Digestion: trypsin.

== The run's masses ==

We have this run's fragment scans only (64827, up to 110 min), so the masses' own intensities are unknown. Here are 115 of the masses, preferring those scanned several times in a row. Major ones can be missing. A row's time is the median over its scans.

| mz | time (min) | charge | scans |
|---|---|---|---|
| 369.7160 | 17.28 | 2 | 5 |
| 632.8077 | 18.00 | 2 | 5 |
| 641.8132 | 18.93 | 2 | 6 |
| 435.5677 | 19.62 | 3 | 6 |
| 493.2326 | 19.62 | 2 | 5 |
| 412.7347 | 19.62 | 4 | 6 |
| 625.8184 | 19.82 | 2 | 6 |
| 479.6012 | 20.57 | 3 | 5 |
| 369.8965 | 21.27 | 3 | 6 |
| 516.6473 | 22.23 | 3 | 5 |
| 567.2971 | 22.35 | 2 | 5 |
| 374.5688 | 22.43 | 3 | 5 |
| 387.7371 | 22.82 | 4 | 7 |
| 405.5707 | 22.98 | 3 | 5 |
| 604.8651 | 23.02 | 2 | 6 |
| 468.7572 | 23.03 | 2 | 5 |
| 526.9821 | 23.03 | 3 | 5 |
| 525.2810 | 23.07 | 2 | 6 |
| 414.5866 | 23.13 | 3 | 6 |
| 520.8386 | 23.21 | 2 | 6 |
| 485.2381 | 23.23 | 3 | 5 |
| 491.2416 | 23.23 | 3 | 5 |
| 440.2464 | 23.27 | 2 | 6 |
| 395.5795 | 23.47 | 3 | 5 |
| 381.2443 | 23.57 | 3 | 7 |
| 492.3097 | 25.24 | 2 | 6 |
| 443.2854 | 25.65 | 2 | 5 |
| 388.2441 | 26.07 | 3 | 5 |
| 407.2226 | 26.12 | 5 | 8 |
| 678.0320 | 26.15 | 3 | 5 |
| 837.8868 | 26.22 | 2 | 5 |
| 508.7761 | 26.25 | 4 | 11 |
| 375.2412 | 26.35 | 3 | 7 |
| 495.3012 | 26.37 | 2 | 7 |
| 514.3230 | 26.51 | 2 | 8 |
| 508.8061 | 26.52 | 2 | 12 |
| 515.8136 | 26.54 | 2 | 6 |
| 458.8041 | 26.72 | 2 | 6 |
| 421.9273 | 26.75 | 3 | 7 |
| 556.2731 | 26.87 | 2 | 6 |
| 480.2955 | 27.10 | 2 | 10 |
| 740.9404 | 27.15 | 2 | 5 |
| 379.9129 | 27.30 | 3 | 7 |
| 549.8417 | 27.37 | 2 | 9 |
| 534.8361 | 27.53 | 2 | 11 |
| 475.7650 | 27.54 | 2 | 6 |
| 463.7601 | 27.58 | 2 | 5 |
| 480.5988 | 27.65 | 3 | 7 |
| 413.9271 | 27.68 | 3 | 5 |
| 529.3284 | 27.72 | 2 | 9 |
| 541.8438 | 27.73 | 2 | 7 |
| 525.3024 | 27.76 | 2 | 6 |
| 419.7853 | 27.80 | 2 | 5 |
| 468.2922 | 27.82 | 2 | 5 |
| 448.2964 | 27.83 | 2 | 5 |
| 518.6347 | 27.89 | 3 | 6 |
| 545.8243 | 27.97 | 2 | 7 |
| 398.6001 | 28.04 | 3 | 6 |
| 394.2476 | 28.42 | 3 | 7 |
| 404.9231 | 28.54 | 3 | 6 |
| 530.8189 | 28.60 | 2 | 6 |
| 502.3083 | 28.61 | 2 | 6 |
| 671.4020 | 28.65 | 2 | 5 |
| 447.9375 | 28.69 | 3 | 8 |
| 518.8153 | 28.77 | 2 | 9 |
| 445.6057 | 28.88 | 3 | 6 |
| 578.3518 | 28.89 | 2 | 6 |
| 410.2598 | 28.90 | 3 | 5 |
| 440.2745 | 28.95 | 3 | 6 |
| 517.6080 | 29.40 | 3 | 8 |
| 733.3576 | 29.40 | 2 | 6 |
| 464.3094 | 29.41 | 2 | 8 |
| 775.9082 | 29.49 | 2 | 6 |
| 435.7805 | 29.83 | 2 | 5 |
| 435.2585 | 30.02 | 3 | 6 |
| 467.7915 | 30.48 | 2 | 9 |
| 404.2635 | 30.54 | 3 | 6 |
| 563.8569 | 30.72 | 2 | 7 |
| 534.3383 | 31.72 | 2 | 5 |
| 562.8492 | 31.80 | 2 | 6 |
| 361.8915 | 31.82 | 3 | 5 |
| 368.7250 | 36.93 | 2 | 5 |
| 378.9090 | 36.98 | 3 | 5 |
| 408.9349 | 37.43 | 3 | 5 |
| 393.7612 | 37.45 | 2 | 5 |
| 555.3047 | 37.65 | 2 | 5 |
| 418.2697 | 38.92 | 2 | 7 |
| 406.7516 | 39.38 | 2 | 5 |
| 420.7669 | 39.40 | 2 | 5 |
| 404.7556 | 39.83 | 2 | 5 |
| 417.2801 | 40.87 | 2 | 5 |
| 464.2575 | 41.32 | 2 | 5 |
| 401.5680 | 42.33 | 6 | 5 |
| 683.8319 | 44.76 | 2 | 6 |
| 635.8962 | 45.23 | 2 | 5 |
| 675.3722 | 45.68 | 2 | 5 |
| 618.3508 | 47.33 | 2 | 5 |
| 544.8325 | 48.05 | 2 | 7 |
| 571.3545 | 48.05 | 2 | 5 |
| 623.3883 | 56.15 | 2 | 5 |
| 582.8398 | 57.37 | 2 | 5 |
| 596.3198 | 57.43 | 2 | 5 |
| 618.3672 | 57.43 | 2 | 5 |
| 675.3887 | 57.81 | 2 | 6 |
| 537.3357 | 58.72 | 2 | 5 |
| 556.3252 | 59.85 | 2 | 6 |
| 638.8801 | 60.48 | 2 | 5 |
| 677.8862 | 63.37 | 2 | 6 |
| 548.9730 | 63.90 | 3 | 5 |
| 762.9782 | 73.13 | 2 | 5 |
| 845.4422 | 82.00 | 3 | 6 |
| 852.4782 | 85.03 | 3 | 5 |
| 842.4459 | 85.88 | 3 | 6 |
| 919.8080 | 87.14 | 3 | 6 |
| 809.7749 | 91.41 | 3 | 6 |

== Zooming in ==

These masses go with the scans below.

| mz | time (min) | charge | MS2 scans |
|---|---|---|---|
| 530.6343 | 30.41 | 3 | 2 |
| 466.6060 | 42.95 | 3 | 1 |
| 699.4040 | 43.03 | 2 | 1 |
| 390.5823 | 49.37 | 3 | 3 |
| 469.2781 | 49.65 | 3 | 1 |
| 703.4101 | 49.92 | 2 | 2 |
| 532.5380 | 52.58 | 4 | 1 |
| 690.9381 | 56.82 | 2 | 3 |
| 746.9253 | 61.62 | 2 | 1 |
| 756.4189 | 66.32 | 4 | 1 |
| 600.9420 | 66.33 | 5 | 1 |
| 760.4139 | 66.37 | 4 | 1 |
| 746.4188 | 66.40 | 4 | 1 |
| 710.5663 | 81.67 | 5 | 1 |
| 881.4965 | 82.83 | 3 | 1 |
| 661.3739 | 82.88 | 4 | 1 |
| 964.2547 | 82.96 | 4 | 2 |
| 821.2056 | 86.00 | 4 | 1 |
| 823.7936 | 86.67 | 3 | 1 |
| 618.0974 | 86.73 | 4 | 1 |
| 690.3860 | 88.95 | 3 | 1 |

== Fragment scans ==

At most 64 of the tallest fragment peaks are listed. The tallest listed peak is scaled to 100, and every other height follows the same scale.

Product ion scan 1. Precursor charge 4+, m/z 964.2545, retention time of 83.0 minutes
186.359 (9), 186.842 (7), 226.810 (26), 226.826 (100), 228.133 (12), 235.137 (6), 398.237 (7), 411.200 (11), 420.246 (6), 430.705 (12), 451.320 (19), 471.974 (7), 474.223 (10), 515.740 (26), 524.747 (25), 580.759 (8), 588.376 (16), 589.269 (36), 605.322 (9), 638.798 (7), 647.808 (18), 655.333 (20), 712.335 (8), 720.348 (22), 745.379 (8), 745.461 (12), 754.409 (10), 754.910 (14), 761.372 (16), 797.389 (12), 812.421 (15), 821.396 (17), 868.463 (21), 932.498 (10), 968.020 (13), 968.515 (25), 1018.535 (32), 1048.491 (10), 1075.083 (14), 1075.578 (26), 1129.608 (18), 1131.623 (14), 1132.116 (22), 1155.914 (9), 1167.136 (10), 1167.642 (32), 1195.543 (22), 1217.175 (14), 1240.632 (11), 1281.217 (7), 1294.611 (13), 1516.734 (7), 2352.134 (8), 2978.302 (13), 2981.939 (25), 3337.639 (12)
Best hit: [TMTpro]-DANDTGSTEVQVALLTAQIN[Deamidated]HLQGHFAEHK[TMTpro] [85%] / [TMTpro]-DANDTGSTEVQVALLTAQ[Deamidated]INHLQGHFAEHK[TMTpro] [5%]
The fragments leave the site open.
Peak labels for the leading candidate: 1018.535 (y15^2) | 1075.578 (y16^2 13C) | 968.515 (y14^2 13C) | 1132.116 (y17^2 13C) | 720.348 (b4) | 1195.543 (b9) | 868.463 (y12^2) | 451.320 (y1) | 1129.608 (y7) | 821.396 (b5) | 588.376 (y2) | 1075.083 (y16^2) | 1131.623 (y17^2) | 754.910 (y10^2 13C) | 968.020 (y14^2) | 1294.611 (b10) | 1240.632 (y8-NH3) | 1167.136 (y18^2) | 1048.491 (b8-H2O) | 932.498 (y13^2) | 754.409 (y10^2) | 605.322 (b3) | 398.237 (int VQVA) | 420.246 (b1)

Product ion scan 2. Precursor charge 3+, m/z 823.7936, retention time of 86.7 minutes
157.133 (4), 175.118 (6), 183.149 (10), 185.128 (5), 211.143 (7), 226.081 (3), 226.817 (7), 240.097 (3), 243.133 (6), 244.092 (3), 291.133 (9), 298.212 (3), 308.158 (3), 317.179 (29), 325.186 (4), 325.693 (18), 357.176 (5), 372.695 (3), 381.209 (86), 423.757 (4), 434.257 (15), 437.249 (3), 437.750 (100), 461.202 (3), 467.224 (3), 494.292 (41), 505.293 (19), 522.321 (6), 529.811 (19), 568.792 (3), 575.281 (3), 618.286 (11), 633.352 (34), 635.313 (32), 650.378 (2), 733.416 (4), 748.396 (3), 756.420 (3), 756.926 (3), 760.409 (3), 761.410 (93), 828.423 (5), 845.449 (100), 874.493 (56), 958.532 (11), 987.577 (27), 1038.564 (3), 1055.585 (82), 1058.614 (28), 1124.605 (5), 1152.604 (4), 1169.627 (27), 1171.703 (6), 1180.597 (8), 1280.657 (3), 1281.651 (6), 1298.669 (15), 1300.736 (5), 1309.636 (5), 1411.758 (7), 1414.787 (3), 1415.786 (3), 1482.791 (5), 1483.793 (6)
Best hit: [TMTpro]-EAQQLLALENPLPLPAYER [99%]
Peak labels: 845.449 (y7) | 761.410 (b4) | 1055.585 (y9) | 874.493 (b5) | 633.352 (b3) | 635.313 (y5) | 1058.614 (b7) | 987.577 (b6) | 1169.627 (y10) | 505.293 (b2) | 1298.669 (y11) | 434.257 (b1) | 618.286 (y5-NH3) | 958.532 (y8) | 183.149 (int PL-CO) | 1411.758 (y12) | 211.143 (int PL) | 1483.793 (y13 13C) | 175.118 (y1) | 1281.651 (y11-NH3) | 243.133 (int LE) | 1171.703 (b8) | 1482.791 (y13) | 185.128 (int LA) | 828.423 (y7-NH3) | 357.176 (int LEN) | 1300.736 (b9) | 733.416 (a4) | 325.186 (int NPL) | 1152.604 (y10-NH3) | 157.133 (int LA-CO) | 461.202 (int PAYE) | 748.396 (y6) | 1038.564 (y9-NH3) | 244.092 (int EN) | 1280.657 (y11-H2O) | 467.224 (y3) | 298.212 (int LLA) | 1415.786 (b10 13C) | 1414.787 (b10) | 226.081 (int EN-H2O)

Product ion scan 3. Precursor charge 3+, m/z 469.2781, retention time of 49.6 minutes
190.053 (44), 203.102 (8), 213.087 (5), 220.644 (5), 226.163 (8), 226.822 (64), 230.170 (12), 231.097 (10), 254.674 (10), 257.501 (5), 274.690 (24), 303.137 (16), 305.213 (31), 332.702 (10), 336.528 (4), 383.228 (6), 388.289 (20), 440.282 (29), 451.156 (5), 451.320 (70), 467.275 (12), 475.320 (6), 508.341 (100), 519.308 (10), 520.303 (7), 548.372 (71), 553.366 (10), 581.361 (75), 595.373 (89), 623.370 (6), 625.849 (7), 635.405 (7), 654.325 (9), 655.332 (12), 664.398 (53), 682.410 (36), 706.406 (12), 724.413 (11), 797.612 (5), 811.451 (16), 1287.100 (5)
Best hit: [TMTpro]-TIYESGK[TMTpro] [90%]
Peak labels: 508.341 (y2) | 595.373 (y3) | 451.320 (y1) | 664.398 (b3-H2O) | 682.410 (b3) | 305.213 (cleaved tag) | 811.451 (b4) | 706.406 (y4-H2O) | 724.413 (y4) | 254.674 (y2^2) | 226.163 (y1^2)

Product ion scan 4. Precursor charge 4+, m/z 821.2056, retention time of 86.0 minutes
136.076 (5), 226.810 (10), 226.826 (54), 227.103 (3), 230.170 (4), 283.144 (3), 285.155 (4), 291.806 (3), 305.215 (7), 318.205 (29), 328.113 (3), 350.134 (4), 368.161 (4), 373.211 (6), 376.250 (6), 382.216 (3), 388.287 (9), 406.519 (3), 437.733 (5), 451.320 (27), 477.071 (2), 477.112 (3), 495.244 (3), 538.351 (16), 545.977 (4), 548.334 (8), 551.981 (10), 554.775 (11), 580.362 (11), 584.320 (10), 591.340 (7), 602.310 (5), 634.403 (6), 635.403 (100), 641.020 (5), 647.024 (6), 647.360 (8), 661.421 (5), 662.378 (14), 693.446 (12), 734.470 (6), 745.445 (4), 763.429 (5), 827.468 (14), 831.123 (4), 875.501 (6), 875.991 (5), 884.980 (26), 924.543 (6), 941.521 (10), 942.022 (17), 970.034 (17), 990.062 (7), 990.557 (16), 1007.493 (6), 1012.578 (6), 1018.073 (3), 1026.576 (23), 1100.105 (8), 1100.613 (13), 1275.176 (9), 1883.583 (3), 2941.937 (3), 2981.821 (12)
Best hit: [TMTpro]-AGASATEDTLK[TMTpro]DLGLFYGEVPSK[TMTpro] [99%]
Peak labels: 635.403 (y3) | 318.205 (y3^2) | 451.320 (y1) | 884.980 (b12^2) | 1026.576 (b15^2) | 970.034 (b14^2) | 942.022 (b13^2 13C) | 538.351 (y2) | 662.378 (b5) | 827.468 (b11^2) | 1100.613 (b16^2 13C) | 941.521 (b13^2) | 548.334 (int K[TMTpro]D) | 1100.105 (b16^2) | 591.340 (b4) | 305.215 (cleaved tag) | 734.470 (y4) | 1007.493 (b8) | 376.250 (b1) | 136.076 (immonium Y) | 661.421 (int LK[TMTpro]D) | 763.429 (b6) | 368.161 (int FYG) | 350.134 (int YGE)

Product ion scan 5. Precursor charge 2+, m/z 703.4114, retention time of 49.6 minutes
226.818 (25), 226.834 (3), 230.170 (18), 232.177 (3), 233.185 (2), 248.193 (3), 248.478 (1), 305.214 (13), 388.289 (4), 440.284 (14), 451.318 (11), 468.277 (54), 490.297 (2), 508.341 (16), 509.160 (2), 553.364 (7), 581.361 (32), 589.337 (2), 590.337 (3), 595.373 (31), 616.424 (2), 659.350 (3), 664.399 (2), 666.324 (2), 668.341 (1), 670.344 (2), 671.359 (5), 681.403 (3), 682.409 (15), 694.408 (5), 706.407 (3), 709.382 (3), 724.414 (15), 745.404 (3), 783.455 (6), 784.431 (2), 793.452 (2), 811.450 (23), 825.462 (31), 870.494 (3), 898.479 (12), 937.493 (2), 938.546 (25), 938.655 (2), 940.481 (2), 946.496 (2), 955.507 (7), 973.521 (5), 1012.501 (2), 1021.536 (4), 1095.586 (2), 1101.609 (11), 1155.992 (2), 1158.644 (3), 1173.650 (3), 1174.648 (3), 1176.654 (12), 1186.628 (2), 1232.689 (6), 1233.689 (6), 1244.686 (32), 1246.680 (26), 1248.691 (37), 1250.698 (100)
The same neutral mass as scan 3, in a different charge state and at about the same time. Shared peaks include that scan's b3, b4, y1, y2, y3 and y4.
Best hit: [TMTpro]-TIYESGK[TMTpro] [90%]
Peak labels: 595.373 (y3) | 811.450 (b4) | 508.341 (y2) | 724.414 (y4) | 682.409 (b3) | 305.214 (cleaved tag) | 898.479 (b5) | 451.318 (y1) | 955.507 (b6) | 783.455 (a4) | 694.408 (p-H2O^2) | 706.407 (y4-H2O) | 664.399 (b3-H2O) | 937.493 (b6-H2O)

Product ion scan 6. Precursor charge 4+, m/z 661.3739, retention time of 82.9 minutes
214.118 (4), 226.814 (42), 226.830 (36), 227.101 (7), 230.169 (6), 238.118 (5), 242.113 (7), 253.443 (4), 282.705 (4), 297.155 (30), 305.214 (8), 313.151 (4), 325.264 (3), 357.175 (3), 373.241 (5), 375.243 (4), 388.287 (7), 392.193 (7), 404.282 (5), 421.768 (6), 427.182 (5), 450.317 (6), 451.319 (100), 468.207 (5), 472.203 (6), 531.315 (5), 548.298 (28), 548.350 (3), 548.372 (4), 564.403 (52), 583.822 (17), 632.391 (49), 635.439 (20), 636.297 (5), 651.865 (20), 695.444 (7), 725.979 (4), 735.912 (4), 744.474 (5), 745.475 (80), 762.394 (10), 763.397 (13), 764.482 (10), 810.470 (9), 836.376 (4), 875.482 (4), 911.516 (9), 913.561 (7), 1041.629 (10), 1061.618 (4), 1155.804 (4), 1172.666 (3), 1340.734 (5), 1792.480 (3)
Best hit: [TMTpro]-VIDLPAQMPAPGSPEAEALK[TMTpro] [99%]
Peak labels: 451.319 (y1) | 745.475 (b4) | 564.403 (y2) | 632.391 (b3) | 297.155 (int PAQ) | 651.865 (y10^2) | 635.439 (y3) | 764.482 (y4) | 1041.629 (b7) | 305.214 (cleaved tag) | 913.561 (b6) | 242.113 (int PGS) | 227.101 (int PE) | 468.207 (int PGSPE) | 427.182 (int PEAE) | 531.315 (y7^2) | 404.282 (b1) | 282.705 (y2^2) | 1061.618 (y7) | 313.151 (int APGS) | 735.912 (y12^2) | 1172.666 (b8)

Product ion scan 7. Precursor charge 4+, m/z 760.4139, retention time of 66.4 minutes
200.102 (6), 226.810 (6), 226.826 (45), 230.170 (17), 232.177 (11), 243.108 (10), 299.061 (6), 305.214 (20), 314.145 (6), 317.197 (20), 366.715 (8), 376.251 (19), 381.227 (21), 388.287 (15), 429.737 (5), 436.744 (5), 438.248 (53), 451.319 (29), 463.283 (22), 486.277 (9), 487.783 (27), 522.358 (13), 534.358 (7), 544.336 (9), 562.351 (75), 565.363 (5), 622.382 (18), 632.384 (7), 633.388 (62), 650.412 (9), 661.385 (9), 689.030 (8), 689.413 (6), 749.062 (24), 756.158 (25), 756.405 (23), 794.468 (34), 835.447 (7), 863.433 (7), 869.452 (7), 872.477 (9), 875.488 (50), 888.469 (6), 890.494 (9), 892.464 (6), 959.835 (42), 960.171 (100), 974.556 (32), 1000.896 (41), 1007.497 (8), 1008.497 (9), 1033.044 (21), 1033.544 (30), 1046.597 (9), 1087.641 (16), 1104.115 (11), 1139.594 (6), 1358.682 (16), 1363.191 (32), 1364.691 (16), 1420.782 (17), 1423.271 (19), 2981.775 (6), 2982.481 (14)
Best hit: [TMTpro]-ASVAQNVILNETK[TMTpro]DDATGNK[TMTpro] plus a potassium ion in place of a proton (+37.956 Da), site not determined [90%]
Peak labels: 562.351 (b3) | 633.388 (b4) | 875.488 (b6) | 794.468 (y5) | 974.556 (b7) | 1033.544 (y13^2 13C) | 451.319 (y1) | 756.158 (p-NH3^4) | 756.405 (p-NH3^4 13C) | 463.283 (b2) | 1033.044 (y13^2) | 305.214 (cleaved tag) | 376.251 (b1) | 622.382 (y3) | 1087.641 (b8) | 544.336 (b3-H2O) | 1046.597 (b14^2) | 689.030 (y13^3) | 534.358 (a3) | 888.469 (y19^3) | 314.145 (int AQN) | 1139.594 (y15^2) | 565.363 (y2)

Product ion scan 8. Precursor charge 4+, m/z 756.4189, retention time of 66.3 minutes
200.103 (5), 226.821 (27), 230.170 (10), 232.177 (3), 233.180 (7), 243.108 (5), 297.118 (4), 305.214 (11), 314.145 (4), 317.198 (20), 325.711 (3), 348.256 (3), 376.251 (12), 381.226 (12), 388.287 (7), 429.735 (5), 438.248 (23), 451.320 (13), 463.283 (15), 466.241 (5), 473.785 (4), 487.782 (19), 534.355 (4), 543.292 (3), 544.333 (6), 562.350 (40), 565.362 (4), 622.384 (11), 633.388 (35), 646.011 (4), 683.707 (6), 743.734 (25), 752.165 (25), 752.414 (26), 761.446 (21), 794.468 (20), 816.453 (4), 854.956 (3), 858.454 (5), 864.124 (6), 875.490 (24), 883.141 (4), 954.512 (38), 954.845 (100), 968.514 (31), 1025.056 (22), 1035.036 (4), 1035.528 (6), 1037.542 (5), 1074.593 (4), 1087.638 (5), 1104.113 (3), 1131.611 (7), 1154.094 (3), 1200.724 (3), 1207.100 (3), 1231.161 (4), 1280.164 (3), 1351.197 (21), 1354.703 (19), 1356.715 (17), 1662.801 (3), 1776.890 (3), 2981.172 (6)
Against scan 7, this peptide measures about 15.98 Da lighter. Recurring here: that scan's b3, b4, b6, b8, y1, y2, y3 and y5. Moved by the same mass, divided by the ion's charge: that scan's y13^2 to 1025.056, y13^3 to 683.707, y15^2 to 1131.611, y19^3 to 883.141.
Best hit: [TMTpro]-ASVAQNVILNETK[TMTpro]DDATGNK[TMTpro] with a sodium ion in place of a proton (+21.982 Da) (unlocalised) [90%]
Peak labels: 562.350 (b3) | 633.388 (b4) | 968.514 (y12^2) | 752.414 (p-NH3^4 13C) | 752.165 (p-NH3^4) | 875.490 (b6) | 1025.056 (y13^2) | 761.446 (b5) | 794.468 (y5) | 463.283 (b2) | 451.320 (y1) | 376.251 (b1) | 305.214 (cleaved tag) | 622.384 (y3) | 1131.611 (y15^2) | 683.707 (y13^3) | 1087.638 (b8) | 243.108 (int QN) | 200.103 (int AQ) | 466.241 (y6^2) | 646.011 (y12^3) | 1231.161 (y17^2) | 1074.593 (y14^2) | 565.362 (y2) | 534.355 (a3) | 314.145 (int AQN) | 883.141 (y19^3) | 854.956 (y10^2) | 1200.724 (b9) | 348.256 (a1)

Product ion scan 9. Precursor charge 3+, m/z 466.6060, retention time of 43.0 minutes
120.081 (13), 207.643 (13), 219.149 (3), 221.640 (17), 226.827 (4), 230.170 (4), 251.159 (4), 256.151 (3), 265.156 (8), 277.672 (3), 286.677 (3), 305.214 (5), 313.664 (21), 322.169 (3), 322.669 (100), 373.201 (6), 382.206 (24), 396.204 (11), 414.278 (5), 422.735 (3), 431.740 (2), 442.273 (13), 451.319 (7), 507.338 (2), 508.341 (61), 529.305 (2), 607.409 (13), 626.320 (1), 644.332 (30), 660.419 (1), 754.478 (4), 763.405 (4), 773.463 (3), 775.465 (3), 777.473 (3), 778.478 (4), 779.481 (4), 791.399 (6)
Best hit: [TMTpro]-HSDFVGK[TMTpro] [99%]
Peak labels: 322.669 (b3^2) | 508.341 (y2) | 644.332 (b3) | 313.664 (b3-H2O^2) | 221.640 (b1^2) | 607.409 (y3) | 120.081 (immonium F) | 442.273 (b1) | 396.204 (b4^2) | 265.156 (b2^2) | 451.319 (y1) | 791.399 (b4) | 414.278 (a1) | 305.214 (cleaved tag) | 763.405 (a4) | 754.478 (y4) | 256.151 (b2-H2O^2) | 529.305 (b2) | 626.320 (b3-H2O)

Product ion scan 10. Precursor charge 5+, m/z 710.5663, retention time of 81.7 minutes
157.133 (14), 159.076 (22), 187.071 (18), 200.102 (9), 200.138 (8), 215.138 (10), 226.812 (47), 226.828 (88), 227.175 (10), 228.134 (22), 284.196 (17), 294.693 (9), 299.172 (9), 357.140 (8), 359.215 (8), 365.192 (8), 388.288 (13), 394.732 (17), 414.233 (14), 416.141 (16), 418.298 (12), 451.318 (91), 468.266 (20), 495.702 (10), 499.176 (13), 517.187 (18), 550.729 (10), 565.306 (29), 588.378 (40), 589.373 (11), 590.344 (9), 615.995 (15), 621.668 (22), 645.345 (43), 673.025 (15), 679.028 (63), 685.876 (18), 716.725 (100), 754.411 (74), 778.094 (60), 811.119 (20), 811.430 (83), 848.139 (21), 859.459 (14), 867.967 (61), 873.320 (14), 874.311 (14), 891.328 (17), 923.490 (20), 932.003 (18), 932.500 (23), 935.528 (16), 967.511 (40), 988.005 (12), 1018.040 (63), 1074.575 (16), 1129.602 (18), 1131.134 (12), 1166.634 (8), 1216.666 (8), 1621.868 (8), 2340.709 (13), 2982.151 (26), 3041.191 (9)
Against scan 1, the neutral mass is about 305.19 Da lighter. Shared peaks include that scan's y1, y2, y7 and y10^2.
Best hit: DANDTGSTEVQVALLTAQINHLQGHFAEHK[TMTpro] [99%]
Peak labels: 716.725 (y16^3) | 451.318 (y1) | 811.430 (y11^2) | 754.411 (y10^2) | 679.028 (y15^3) | 1018.040 (y15^2) | 867.967 (y12^2) | 778.094 (y18^3) | 645.345 (y14^3) | 967.511 (y14^2) | 588.378 (y2) | 565.306 (y7^2) | 932.500 (y13^2 13C) | 159.076 (a2) | 228.134 (int VQ) | 621.668 (y13^3) | 468.266 (y5^2) | 811.119 (y19^3) | 923.490 (y13-NH3^2) | 517.187 (b5) | 932.003 (y13^2) | 685.876 (y9^2) | 1129.602 (y7) | 187.071 (b2) | 284.196 (int VAL) | 891.328 (b9) | 394.732 (y4^2) | 935.528 (y5) | 1074.575 (y16^2) | 416.141 (b4) | 873.320 (b9-H2O) | 874.311 (b9-NH3) | 859.459 (y12-NH3^2) | 414.233 (int LTAQ) | 499.176 (b5-H2O) | 1131.134 (y17^2) | 227.175 (int LL) | 215.138 (int LT) | 200.102 (int AQ) | 299.172 (int QVA) | 294.693 (y2^2) | 365.192 (int INH) | 359.215 (y3^2) | 1621.868 (y11) | 1166.634 (y18^2) | 200.138 (int VQ-CO)

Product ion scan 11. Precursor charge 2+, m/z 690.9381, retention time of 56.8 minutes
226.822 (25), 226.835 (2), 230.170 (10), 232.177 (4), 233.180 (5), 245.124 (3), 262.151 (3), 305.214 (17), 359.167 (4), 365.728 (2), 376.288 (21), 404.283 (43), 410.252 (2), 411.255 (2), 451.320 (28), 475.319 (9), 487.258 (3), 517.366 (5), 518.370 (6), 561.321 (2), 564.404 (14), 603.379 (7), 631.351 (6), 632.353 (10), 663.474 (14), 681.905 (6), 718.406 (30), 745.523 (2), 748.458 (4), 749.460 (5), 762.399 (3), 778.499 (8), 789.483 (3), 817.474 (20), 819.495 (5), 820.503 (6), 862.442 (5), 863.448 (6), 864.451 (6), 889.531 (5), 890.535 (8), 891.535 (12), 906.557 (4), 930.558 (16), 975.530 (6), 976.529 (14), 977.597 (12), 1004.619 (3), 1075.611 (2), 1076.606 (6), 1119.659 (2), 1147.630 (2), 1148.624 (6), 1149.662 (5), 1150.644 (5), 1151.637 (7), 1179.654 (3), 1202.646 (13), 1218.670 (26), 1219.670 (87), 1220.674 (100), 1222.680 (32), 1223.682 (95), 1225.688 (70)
Best hit: [TMTpro]-VAQDVIK[TMTpro] [99%]
Peak labels: 404.283 (b1) | 718.406 (b4) | 451.320 (y1) | 376.288 (a1) | 817.474 (b5) | 305.214 (cleaved tag) | 930.558 (b6) | 663.474 (y3) | 564.404 (y2) | 977.597 (y6) | 475.319 (b2) | 778.499 (y4) | 603.379 (b3) | 889.531 (y5-NH3) | 906.557 (y5) | 789.483 (a5)

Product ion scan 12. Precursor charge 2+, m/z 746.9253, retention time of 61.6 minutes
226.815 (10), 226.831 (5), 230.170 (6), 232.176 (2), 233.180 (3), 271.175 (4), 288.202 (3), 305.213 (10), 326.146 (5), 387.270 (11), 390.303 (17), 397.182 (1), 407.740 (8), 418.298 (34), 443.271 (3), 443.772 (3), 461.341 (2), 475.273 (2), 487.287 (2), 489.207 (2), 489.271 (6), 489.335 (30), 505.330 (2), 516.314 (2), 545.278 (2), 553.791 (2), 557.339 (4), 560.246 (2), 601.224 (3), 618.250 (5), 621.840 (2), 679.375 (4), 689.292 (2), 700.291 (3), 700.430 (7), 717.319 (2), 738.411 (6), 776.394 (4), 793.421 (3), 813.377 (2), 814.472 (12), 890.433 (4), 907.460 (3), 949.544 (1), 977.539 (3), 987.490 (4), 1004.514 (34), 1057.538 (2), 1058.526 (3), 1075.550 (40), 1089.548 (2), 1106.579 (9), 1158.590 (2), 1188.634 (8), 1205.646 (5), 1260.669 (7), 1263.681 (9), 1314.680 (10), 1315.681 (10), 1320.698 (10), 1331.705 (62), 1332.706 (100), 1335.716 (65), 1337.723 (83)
Best hit: [TMTpro]-IAPNNYEVLR [99%]
Peak labels: 1075.550 (y9) | 1004.514 (y8) | 418.298 (b1) | 489.335 (b2) | 390.303 (a1) | 814.472 (b5) | 387.270 (y3) | 305.213 (cleaved tag) | 1106.579 (b7) | 700.430 (b4) | 738.411 (p-NH3^2) | 618.250 (int PNNYE) | 1205.646 (b8) | 326.146 (int PNN) | 679.375 (y5) | 987.490 (y8-NH3) | 776.394 (y6-NH3) | 271.175 (y2-NH3) | 890.433 (y7-NH3) | 793.421 (y6) | 288.202 (y2) | 1058.526 (y9-NH3) | 977.539 (b6) | 907.460 (y7) | 516.314 (y4) | 717.319 (int PNNYEV) | 461.341 (a2) | 489.207 (int PNNY) | 1057.538 (y9-H2O) | 1089.548 (b7-NH3) | 949.544 (a6) | 397.182 (int APNN)

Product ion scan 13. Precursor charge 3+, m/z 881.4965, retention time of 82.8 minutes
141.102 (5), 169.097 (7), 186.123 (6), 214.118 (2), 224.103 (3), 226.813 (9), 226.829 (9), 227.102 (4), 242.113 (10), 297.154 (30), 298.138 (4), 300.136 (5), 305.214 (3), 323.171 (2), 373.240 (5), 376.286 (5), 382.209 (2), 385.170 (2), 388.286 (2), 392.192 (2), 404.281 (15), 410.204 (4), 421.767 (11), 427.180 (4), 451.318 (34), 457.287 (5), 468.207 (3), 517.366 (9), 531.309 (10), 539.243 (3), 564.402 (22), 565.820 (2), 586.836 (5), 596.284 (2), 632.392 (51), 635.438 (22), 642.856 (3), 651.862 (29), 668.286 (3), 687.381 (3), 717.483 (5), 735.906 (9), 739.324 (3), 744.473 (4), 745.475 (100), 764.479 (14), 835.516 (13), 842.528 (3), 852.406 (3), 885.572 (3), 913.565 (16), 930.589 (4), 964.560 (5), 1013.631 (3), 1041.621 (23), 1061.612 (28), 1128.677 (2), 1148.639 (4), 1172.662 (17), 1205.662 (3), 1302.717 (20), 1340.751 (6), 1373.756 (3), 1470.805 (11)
The same neutral mass as scan 6, at another charge and at about the same time. Shared peaks include scan 6's y1, y2, y3, y4, y7, y7^2, y10^2 and y12^2.
Best hit: [TMTpro]-VIDLPAQMPAPGSPEAEALK[TMTpro] [99%]
Peak labels: 745.475 (b4) | 632.392 (b3) | 451.318 (y1) | 297.154 (int PAQ) | 651.862 (y10^2) | 1061.612 (y7) | 1041.621 (b7) | 564.402 (y2) | 635.438 (y3) | 1302.717 (y10) | 1172.662 (b8) | 913.565 (b6) | 404.281 (b1) | 764.479 (y4) | 835.516 (y5) | 1470.805 (y12) | 242.113 (int PGS) | 531.309 (y7^2) | 735.906 (y12^2) | 517.366 (b2) | 169.097 (int PA) | 1340.751 (b10) | 717.483 (a4) | 141.102 (int PA-CO) | 964.560 (y6) | 300.136 (int MPA) | 376.286 (a1) | 298.138 (int PEA) | 427.180 (int PEAE) | 410.204 (int PAPGS) | 227.102 (int PE) | 1148.639 (y8) | 468.207 (int PGSPE) | 1013.631 (a7) | 539.243 (int PGSPEA) | 885.572 (a6) | 642.856 (y10-H2O^2) | 1205.662 (y9) | 842.528 (b5) | 687.381 (y11^2) | 1373.756 (y11) | 305.214 (cleaved tag) | 224.103 (int PGS-H2O) | 323.171 (int PAPG) | 565.820 (y8-H2O^2) | 596.284 (int PAQMPA) | 385.170 (int SPEA)

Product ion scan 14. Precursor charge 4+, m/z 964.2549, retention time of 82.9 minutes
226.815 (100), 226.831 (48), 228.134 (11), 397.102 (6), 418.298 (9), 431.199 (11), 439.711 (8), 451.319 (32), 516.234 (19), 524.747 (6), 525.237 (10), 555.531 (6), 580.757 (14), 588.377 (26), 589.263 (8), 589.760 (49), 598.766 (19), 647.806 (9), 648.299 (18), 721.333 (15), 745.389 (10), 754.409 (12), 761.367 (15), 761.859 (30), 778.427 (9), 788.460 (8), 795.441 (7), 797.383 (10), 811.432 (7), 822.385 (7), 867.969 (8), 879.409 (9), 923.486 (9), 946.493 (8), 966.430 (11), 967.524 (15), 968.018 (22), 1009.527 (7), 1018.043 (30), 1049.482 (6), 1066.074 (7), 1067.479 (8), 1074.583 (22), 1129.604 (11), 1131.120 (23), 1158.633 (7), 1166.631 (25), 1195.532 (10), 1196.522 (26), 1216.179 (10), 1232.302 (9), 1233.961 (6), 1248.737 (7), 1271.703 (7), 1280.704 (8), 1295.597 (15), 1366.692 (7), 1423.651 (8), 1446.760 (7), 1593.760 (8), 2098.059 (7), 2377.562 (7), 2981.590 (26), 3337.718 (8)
Same precursor as scan 1 and at about the same time. A modification may sit on another residue here, which would move the fragments between the two sites. Shared peaks include that scan's y1, y2, y7 and y10^2.
Best hit: [TMTpro]-DAN[Deamidated]DTGSTEVQVALLTAQINHLQGHFAEHK[TMTpro] [95%]
Peak labels: 451.319 (y1) | 1018.043 (y15^2) | 1196.522 (b9) | 588.377 (y2) | 1166.631 (y18^2) | 1131.120 (y17^2) | 968.018 (y14^2 13C) | 1074.583 (y16^2) | 967.524 (y14^2) | 1295.597 (b10) | 721.333 (b4) | 754.409 (y10^2) | 966.430 (b7) | 1129.604 (y7) | 228.134 (int VQ) | 1216.179 (y19^2) | 879.409 (b6) | 923.486 (y13-NH3^2) | 1067.479 (b8) | 1423.651 (b11) | 788.460 (y4) | 1593.760 (b13) | 867.969 (y12^2) | 1271.703 (y20-NH3^2) | 1009.527 (y15-NH3^2) | 1066.074 (y16-NH3^2) | 811.432 (y11^2) | 822.385 (b5) | 1049.482 (b8-H2O)

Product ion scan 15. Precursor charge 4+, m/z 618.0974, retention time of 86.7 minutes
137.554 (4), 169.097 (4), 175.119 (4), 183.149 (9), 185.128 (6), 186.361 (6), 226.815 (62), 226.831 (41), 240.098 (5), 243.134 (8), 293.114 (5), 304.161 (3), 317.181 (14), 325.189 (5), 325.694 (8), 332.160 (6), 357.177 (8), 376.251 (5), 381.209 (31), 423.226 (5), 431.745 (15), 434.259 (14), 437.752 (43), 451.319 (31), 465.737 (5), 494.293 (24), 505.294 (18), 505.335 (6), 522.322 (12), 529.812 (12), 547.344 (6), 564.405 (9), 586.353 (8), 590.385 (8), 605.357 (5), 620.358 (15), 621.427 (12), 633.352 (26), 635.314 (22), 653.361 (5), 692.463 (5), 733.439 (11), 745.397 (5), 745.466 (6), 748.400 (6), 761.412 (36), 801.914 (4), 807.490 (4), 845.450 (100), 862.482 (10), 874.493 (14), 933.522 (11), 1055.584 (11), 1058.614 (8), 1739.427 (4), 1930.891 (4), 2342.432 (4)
The same neutral mass as scan 2, in a different charge state and at about the same time. Recurring here: that scan's b4, b5, b7, y1, y5, y6, y7 and y9.
Best hit: [TMTpro]-EAQQLLALENPLPLPAYER [99%]
Peak labels: 845.450 (y7) | 761.412 (b4) | 633.352 (b3) | 635.314 (y5) | 505.294 (b2) | 874.493 (b5) | 434.259 (b1) | 1055.584 (y9) | 1058.614 (b7) | 357.177 (int LEN) | 748.400 (y6) | 332.160 (int PAY) | 605.357 (a3) | 325.189 (int NPL) | 423.226 (y7^2) | 175.119 (y1) | 304.161 (y2)
Probable second peptide in the scan: [TMTpro]-DSILEAIDAGIK[TMTpro], 3+, precursor 618.37. Ions: 451.319 (y1) | 564.405 (y2) | 620.358 (b3) | 621.427 (y3) | 692.463 (y4) | 733.439 (b4) | 807.490 (y5) | 862.482 (b5) | 933.522 (b6)

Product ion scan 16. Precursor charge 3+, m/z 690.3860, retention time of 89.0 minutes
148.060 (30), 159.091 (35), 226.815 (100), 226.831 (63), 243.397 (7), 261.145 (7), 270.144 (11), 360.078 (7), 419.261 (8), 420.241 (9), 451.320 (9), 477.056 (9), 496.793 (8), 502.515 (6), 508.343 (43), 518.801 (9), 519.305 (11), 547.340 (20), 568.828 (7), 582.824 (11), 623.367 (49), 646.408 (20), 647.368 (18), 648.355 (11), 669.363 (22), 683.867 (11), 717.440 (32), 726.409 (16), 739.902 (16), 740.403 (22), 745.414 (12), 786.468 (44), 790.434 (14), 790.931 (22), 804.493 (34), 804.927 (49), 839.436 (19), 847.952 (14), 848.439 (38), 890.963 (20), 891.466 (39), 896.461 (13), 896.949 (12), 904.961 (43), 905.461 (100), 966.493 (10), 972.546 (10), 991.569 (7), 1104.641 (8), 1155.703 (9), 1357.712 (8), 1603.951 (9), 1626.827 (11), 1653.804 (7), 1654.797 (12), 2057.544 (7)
Best hit: [TMTpro]-LEVASWLEDVDGK[TMTpro] [99%]
Peak labels: 623.367 (y3) | 786.468 (b5-H2O) | 508.343 (y2) | 159.091 (immonium W) | 804.493 (b5) | 717.440 (b4) | 547.340 (b2) | 646.408 (b3) | 966.493 (y6) | 972.546 (b6-H2O) | 451.320 (y1)

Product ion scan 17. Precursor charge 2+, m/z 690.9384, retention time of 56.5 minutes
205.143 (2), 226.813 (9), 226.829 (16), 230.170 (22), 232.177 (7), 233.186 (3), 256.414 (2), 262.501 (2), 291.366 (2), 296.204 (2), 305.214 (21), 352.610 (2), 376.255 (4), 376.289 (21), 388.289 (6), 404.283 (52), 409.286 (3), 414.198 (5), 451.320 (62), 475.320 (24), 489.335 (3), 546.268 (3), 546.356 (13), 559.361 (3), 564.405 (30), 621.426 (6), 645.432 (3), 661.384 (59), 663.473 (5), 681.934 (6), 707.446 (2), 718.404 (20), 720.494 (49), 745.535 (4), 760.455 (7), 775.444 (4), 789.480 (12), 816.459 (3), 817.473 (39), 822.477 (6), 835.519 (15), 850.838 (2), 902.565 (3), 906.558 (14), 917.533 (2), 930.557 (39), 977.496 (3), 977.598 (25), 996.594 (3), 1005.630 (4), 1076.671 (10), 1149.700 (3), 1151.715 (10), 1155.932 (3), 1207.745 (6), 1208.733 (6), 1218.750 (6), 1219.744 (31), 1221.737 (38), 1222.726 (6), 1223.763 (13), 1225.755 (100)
The same precursor as scan 11 and at about the same time. The peaks in common include scan 11's b4, b5, b6, y1, y2, y3, y5 and y6.
Best hit: [TMTpro]-VAQDVIK[TMTpro] [85%] / something unlisted [15%]
Peak labels: 451.320 (y1) | 404.283 (b1) | 930.557 (b6) | 817.473 (b5) | 564.405 (y2) | 977.598 (y6) | 475.320 (b2) | 305.214 (cleaved tag) | 376.289 (a1) | 718.404 (b4) | 906.558 (y5) | 789.480 (a5) | 681.934 (p-H2O^2) | 663.473 (y3) | 414.198 (int AQDV) | 902.565 (a6)

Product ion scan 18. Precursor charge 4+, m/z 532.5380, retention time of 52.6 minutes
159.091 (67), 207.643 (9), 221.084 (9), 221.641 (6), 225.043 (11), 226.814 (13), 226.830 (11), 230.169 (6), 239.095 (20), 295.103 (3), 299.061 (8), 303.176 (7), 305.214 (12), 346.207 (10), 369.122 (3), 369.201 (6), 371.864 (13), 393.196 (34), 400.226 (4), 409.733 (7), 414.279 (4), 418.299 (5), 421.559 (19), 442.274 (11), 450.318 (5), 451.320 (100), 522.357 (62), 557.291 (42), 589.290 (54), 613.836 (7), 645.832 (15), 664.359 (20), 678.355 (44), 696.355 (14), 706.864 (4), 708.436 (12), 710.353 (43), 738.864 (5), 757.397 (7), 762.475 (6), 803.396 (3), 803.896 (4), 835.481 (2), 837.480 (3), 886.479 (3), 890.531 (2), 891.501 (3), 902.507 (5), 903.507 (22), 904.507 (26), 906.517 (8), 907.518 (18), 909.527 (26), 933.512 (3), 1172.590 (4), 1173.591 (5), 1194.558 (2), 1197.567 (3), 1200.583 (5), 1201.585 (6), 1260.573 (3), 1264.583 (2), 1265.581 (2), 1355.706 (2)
Best hit: [TMTpro]-HYGRPM[Oxidation]DIEWAK[TMTpro] [99%]
Peak labels: 451.320 (y1) | 159.091 (immonium W) | 522.357 (y2) | 589.290 (b7^2) | 710.353 (b9^2) | 393.196 (b7^3) | 645.832 (b8^2) | 305.214 (cleaved tag) | 708.436 (y3) | 442.274 (b1) | 346.207 (y3-NH3^2) | 303.176 (b2^2) | 409.733 (b4^2) | 221.641 (b1^2) | 414.279 (a1) | 803.896 (b10^2 13C) | 803.396 (b10^2) | 837.480 (y4) | 1355.706 (b9-CH4SO)

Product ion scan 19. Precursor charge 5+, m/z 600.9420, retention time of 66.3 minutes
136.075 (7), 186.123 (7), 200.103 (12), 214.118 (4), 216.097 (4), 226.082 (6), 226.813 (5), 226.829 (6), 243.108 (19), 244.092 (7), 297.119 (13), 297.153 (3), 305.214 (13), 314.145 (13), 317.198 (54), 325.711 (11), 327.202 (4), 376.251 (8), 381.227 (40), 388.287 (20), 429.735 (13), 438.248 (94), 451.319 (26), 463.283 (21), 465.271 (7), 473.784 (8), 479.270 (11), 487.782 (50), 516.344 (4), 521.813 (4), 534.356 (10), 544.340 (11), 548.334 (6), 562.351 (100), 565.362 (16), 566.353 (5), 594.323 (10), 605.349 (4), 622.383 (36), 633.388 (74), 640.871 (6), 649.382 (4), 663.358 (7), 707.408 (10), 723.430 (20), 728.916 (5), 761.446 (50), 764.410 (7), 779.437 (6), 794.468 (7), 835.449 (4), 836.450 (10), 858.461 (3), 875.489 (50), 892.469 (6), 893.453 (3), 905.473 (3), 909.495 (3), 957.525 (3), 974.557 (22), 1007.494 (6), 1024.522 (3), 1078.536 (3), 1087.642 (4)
Compared with scan 8, this peptide measures about 21.97 Da lighter. The peaks in common include that scan's b4, b5, b6, b8, y1, y2, y3 and y5. Shifted by that mass, divided by the ion's charge: scan 8's y12^2 to 957.525.
Best hit: [TMTpro]-ASVAQNVILNETK[TMTpro]DDATGNK[TMTpro] [99%]
Peak labels: 562.351 (b3) | 633.388 (b4) | 761.446 (b5) | 875.489 (b6) | 622.383 (y3) | 451.319 (y1) | 974.557 (b7) | 463.283 (b2) | 723.430 (y4) | 243.108 (int QN) | 565.362 (y2) | 314.145 (int AQN) | 305.214 (cleaved tag) | 200.103 (int AQ) | 544.340 (b3-H2O) | 534.356 (a3) | 376.251 (b1) | 186.123 (int NV-CO) | 794.468 (y5) | 764.410 (int TK[TMTpro]DD) | 663.358 (int K[TMTpro]DD) | 244.092 (int NE) | 779.437 (y9^2) | 226.082 (int NE-H2O) | 1007.494 (y7-NH3) | 892.469 (y6-NH3) | 548.334 (y2-NH3) | 728.916 (y8^2) | 214.118 (int NV) | 835.449 (y10-NH3^2) | 649.382 (int TK[TMTpro]D) | 327.202 (int NVI) | 1087.642 (b8) | 216.097 (int NE-CO) | 909.495 (y6) | 1024.522 (y7) | 957.525 (y12^2) | 858.461 (b6-NH3)

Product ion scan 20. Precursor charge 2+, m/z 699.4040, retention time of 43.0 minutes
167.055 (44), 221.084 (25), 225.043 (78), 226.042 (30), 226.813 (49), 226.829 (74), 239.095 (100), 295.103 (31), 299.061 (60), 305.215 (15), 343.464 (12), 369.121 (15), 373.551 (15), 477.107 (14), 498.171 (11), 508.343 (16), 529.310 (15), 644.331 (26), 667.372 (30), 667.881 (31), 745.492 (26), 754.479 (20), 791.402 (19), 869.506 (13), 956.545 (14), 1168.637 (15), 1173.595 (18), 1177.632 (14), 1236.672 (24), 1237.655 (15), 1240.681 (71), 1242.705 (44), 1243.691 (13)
Same neutral mass as scan 9, in a different charge state and at about the same time. The peaks in common include scan 9's b2, b3, b4, y2 and y4.
Best hit: [TMTpro]-HSDFVGK[TMTpro] [90%]
Peak labels: 644.331 (b3) | 754.479 (y4) | 791.402 (b4) | 508.343 (y2) | 305.215 (cleaved tag) | 529.310 (b2) | 956.545 (y6) | 869.506 (y5)

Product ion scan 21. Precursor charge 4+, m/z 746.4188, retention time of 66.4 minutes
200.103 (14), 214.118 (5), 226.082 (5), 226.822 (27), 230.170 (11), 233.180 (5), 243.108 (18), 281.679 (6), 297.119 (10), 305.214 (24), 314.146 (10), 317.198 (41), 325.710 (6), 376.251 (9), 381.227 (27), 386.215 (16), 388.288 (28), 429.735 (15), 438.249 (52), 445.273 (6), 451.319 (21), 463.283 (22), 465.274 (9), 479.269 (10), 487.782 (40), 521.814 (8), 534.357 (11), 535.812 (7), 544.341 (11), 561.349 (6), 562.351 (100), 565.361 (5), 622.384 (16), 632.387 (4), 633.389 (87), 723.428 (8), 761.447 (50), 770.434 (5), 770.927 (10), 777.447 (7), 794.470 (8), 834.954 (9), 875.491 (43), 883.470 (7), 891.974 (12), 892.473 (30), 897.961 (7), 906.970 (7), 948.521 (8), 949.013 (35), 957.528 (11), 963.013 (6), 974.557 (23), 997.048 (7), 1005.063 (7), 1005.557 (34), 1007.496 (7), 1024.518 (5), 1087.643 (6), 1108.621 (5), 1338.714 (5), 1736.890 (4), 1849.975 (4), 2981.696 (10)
Compared with scan 19, the neutral mass is about 18.03 Da lighter. Recurring here: scan 19's b7, b8, y1, y2, y3, y4, y5 and y7. Shifted by that mass, divided by the ion's charge: scan 19's y9^2 to 770.434, y12^2 to 948.521.
Best hit: [TMTpro]-ASVAQNVILNET[Dehydrated]K[TMTpro]DDATGNK[TMTpro] [85%] / something unlisted [15%]
Peak labels: 562.351 (b3) | 633.389 (b4) | 761.447 (b5) | 875.491 (b6) | 892.473 (y6-NH3) | 305.214 (cleaved tag) | 974.557 (b7) | 463.283 (b2) | 451.319 (y1) | 243.108 (int QN) | 622.384 (y3) | 200.103 (int AQ) | 891.974 (y11^2) | 544.341 (b3-H2O) | 534.357 (a3) | 957.528 (b7-NH3) | 314.146 (int AQN) | 376.251 (b1) | 834.954 (y10^2) | 723.428 (y4) | 948.521 (y12^2) | 794.470 (y5) | 1007.496 (y7-NH3) | 1005.063 (y13^2) | 883.470 (y11-NH3^2) | 777.447 (y5-NH3) | 445.273 (b2-H2O) | 1087.643 (b8) | 770.434 (y9^2) | 1024.518 (y7) | 565.361 (y2) | 214.118 (int NV)

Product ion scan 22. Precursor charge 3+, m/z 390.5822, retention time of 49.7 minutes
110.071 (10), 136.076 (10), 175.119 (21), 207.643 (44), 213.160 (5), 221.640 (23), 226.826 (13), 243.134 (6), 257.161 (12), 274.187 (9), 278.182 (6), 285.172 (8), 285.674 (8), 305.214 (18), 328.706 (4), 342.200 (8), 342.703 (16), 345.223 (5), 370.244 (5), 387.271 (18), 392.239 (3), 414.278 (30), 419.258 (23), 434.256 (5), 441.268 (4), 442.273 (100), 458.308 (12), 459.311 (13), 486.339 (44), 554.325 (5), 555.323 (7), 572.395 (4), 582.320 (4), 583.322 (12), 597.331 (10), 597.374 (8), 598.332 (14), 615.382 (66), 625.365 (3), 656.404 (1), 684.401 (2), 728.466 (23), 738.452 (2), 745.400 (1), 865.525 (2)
Best hit: [TMTpro]-HIEVIVR [99%]
Peak labels: 442.273 (b1) | 615.382 (y5) | 486.339 (y4) | 414.278 (a1) | 728.466 (y6) | 221.640 (b1^2) | 175.119 (y1) | 387.271 (y3) | 305.214 (cleaved tag) | 342.703 (b3^2) | 257.161 (y2-NH3) | 110.071 (immonium H) | 274.187 (y2) | 342.200 (int IEV) | 597.374 (y5-H2O) | 278.182 (b2^2) | 243.134 (int IE) | 213.160 (int VI) | 370.244 (y3-NH3) | 441.268 (int EVIV) | 392.239 (b4^2) | 684.401 (b3) | 656.404 (a3)

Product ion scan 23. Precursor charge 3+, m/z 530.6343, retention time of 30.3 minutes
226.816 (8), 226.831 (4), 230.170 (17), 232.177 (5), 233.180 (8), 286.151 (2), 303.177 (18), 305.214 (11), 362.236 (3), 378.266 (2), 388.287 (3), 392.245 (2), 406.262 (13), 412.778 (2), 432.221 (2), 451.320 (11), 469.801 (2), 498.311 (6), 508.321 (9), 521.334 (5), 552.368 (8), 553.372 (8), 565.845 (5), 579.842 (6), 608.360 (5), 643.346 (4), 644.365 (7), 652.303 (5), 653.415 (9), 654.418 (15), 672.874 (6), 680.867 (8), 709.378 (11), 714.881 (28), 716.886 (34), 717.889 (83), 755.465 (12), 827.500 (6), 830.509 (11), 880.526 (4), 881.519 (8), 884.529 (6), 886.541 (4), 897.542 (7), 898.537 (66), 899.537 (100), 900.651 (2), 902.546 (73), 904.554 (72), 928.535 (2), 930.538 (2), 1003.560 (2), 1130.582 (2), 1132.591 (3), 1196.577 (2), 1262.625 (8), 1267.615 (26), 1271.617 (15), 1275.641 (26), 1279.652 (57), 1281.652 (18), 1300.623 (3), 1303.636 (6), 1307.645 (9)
Best hit: [TMTpro]-SK[TMTpro]NGYEGAR [90%]
Peak labels: 303.177 (y3) | 305.214 (cleaved tag) | 644.365 (b6^2) | 579.842 (b5^2) | 672.874 (b7^2) | 498.311 (b4^2) | 652.303 (y6) | 392.245 (b1) | 432.221 (y4) | 286.151 (y3-NH3) | 412.778 (b2^2) | 469.801 (b3^2)

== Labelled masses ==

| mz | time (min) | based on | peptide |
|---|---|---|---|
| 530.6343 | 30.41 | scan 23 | [TMTpro]-SK[TMTpro]NGYEGAR |
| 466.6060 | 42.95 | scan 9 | [TMTpro]-HSDFVGK[TMTpro] |
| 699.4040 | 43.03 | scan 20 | [TMTpro]-HSDFVGK[TMTpro] |
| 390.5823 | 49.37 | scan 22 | [TMTpro]-HIEVIVR |
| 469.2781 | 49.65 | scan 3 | [TMTpro]-TIYESGK[TMTpro] |
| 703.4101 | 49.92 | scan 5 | [TMTpro]-TIYESGK[TMTpro] |
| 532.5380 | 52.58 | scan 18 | [TMTpro]-HYGRPM[Oxidation]DIEWAK[TMTpro] |
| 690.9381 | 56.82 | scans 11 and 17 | [TMTpro]-VAQDVIK[TMTpro] |
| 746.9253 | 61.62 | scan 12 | [TMTpro]-IAPNNYEVLR |
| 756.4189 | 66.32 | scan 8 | [TMTpro]-ASVAQNVILNETK[TMTpro]DDATGNK[TMTpro] plus a sodium ion in place of a proton (+21.982 Da), site not determined |
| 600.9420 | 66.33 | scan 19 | [TMTpro]-ASVAQNVILNETK[TMTpro]DDATGNK[TMTpro] |
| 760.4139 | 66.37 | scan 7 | [TMTpro]-ASVAQNVILNETK[TMTpro]DDATGNK[TMTpro] with a potassium ion in place of a proton (+37.956 Da) (unlocalised) |
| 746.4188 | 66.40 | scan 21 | [TMTpro]-ASVAQNVILNET[Dehydrated]K[TMTpro]DDATGNK[TMTpro] |
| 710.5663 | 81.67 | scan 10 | DANDTGSTEVQVALLTAQINHLQGHFAEHK[TMTpro] |
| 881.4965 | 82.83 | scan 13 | [TMTpro]-VIDLPAQMPAPGSPEAEALK[TMTpro] |
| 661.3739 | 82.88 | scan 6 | [TMTpro]-VIDLPAQMPAPGSPEAEALK[TMTpro] |
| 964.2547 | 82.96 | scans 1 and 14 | [TMTpro]-DAN[Deamidated]DTGSTEVQVALLTAQINHLQGHFAEHK[TMTpro] |
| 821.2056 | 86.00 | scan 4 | [TMTpro]-AGASATEDTLK[TMTpro]DLGLFYGEVPSK[TMTpro] |
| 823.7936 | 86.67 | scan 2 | [TMTpro]-EAQQLLALENPLPLPAYER |
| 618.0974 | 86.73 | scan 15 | [TMTpro]-EAQQLLALENPLPLPAYER |
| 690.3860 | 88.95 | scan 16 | [TMTpro]-LEVASWLEDVDGK[TMTpro] |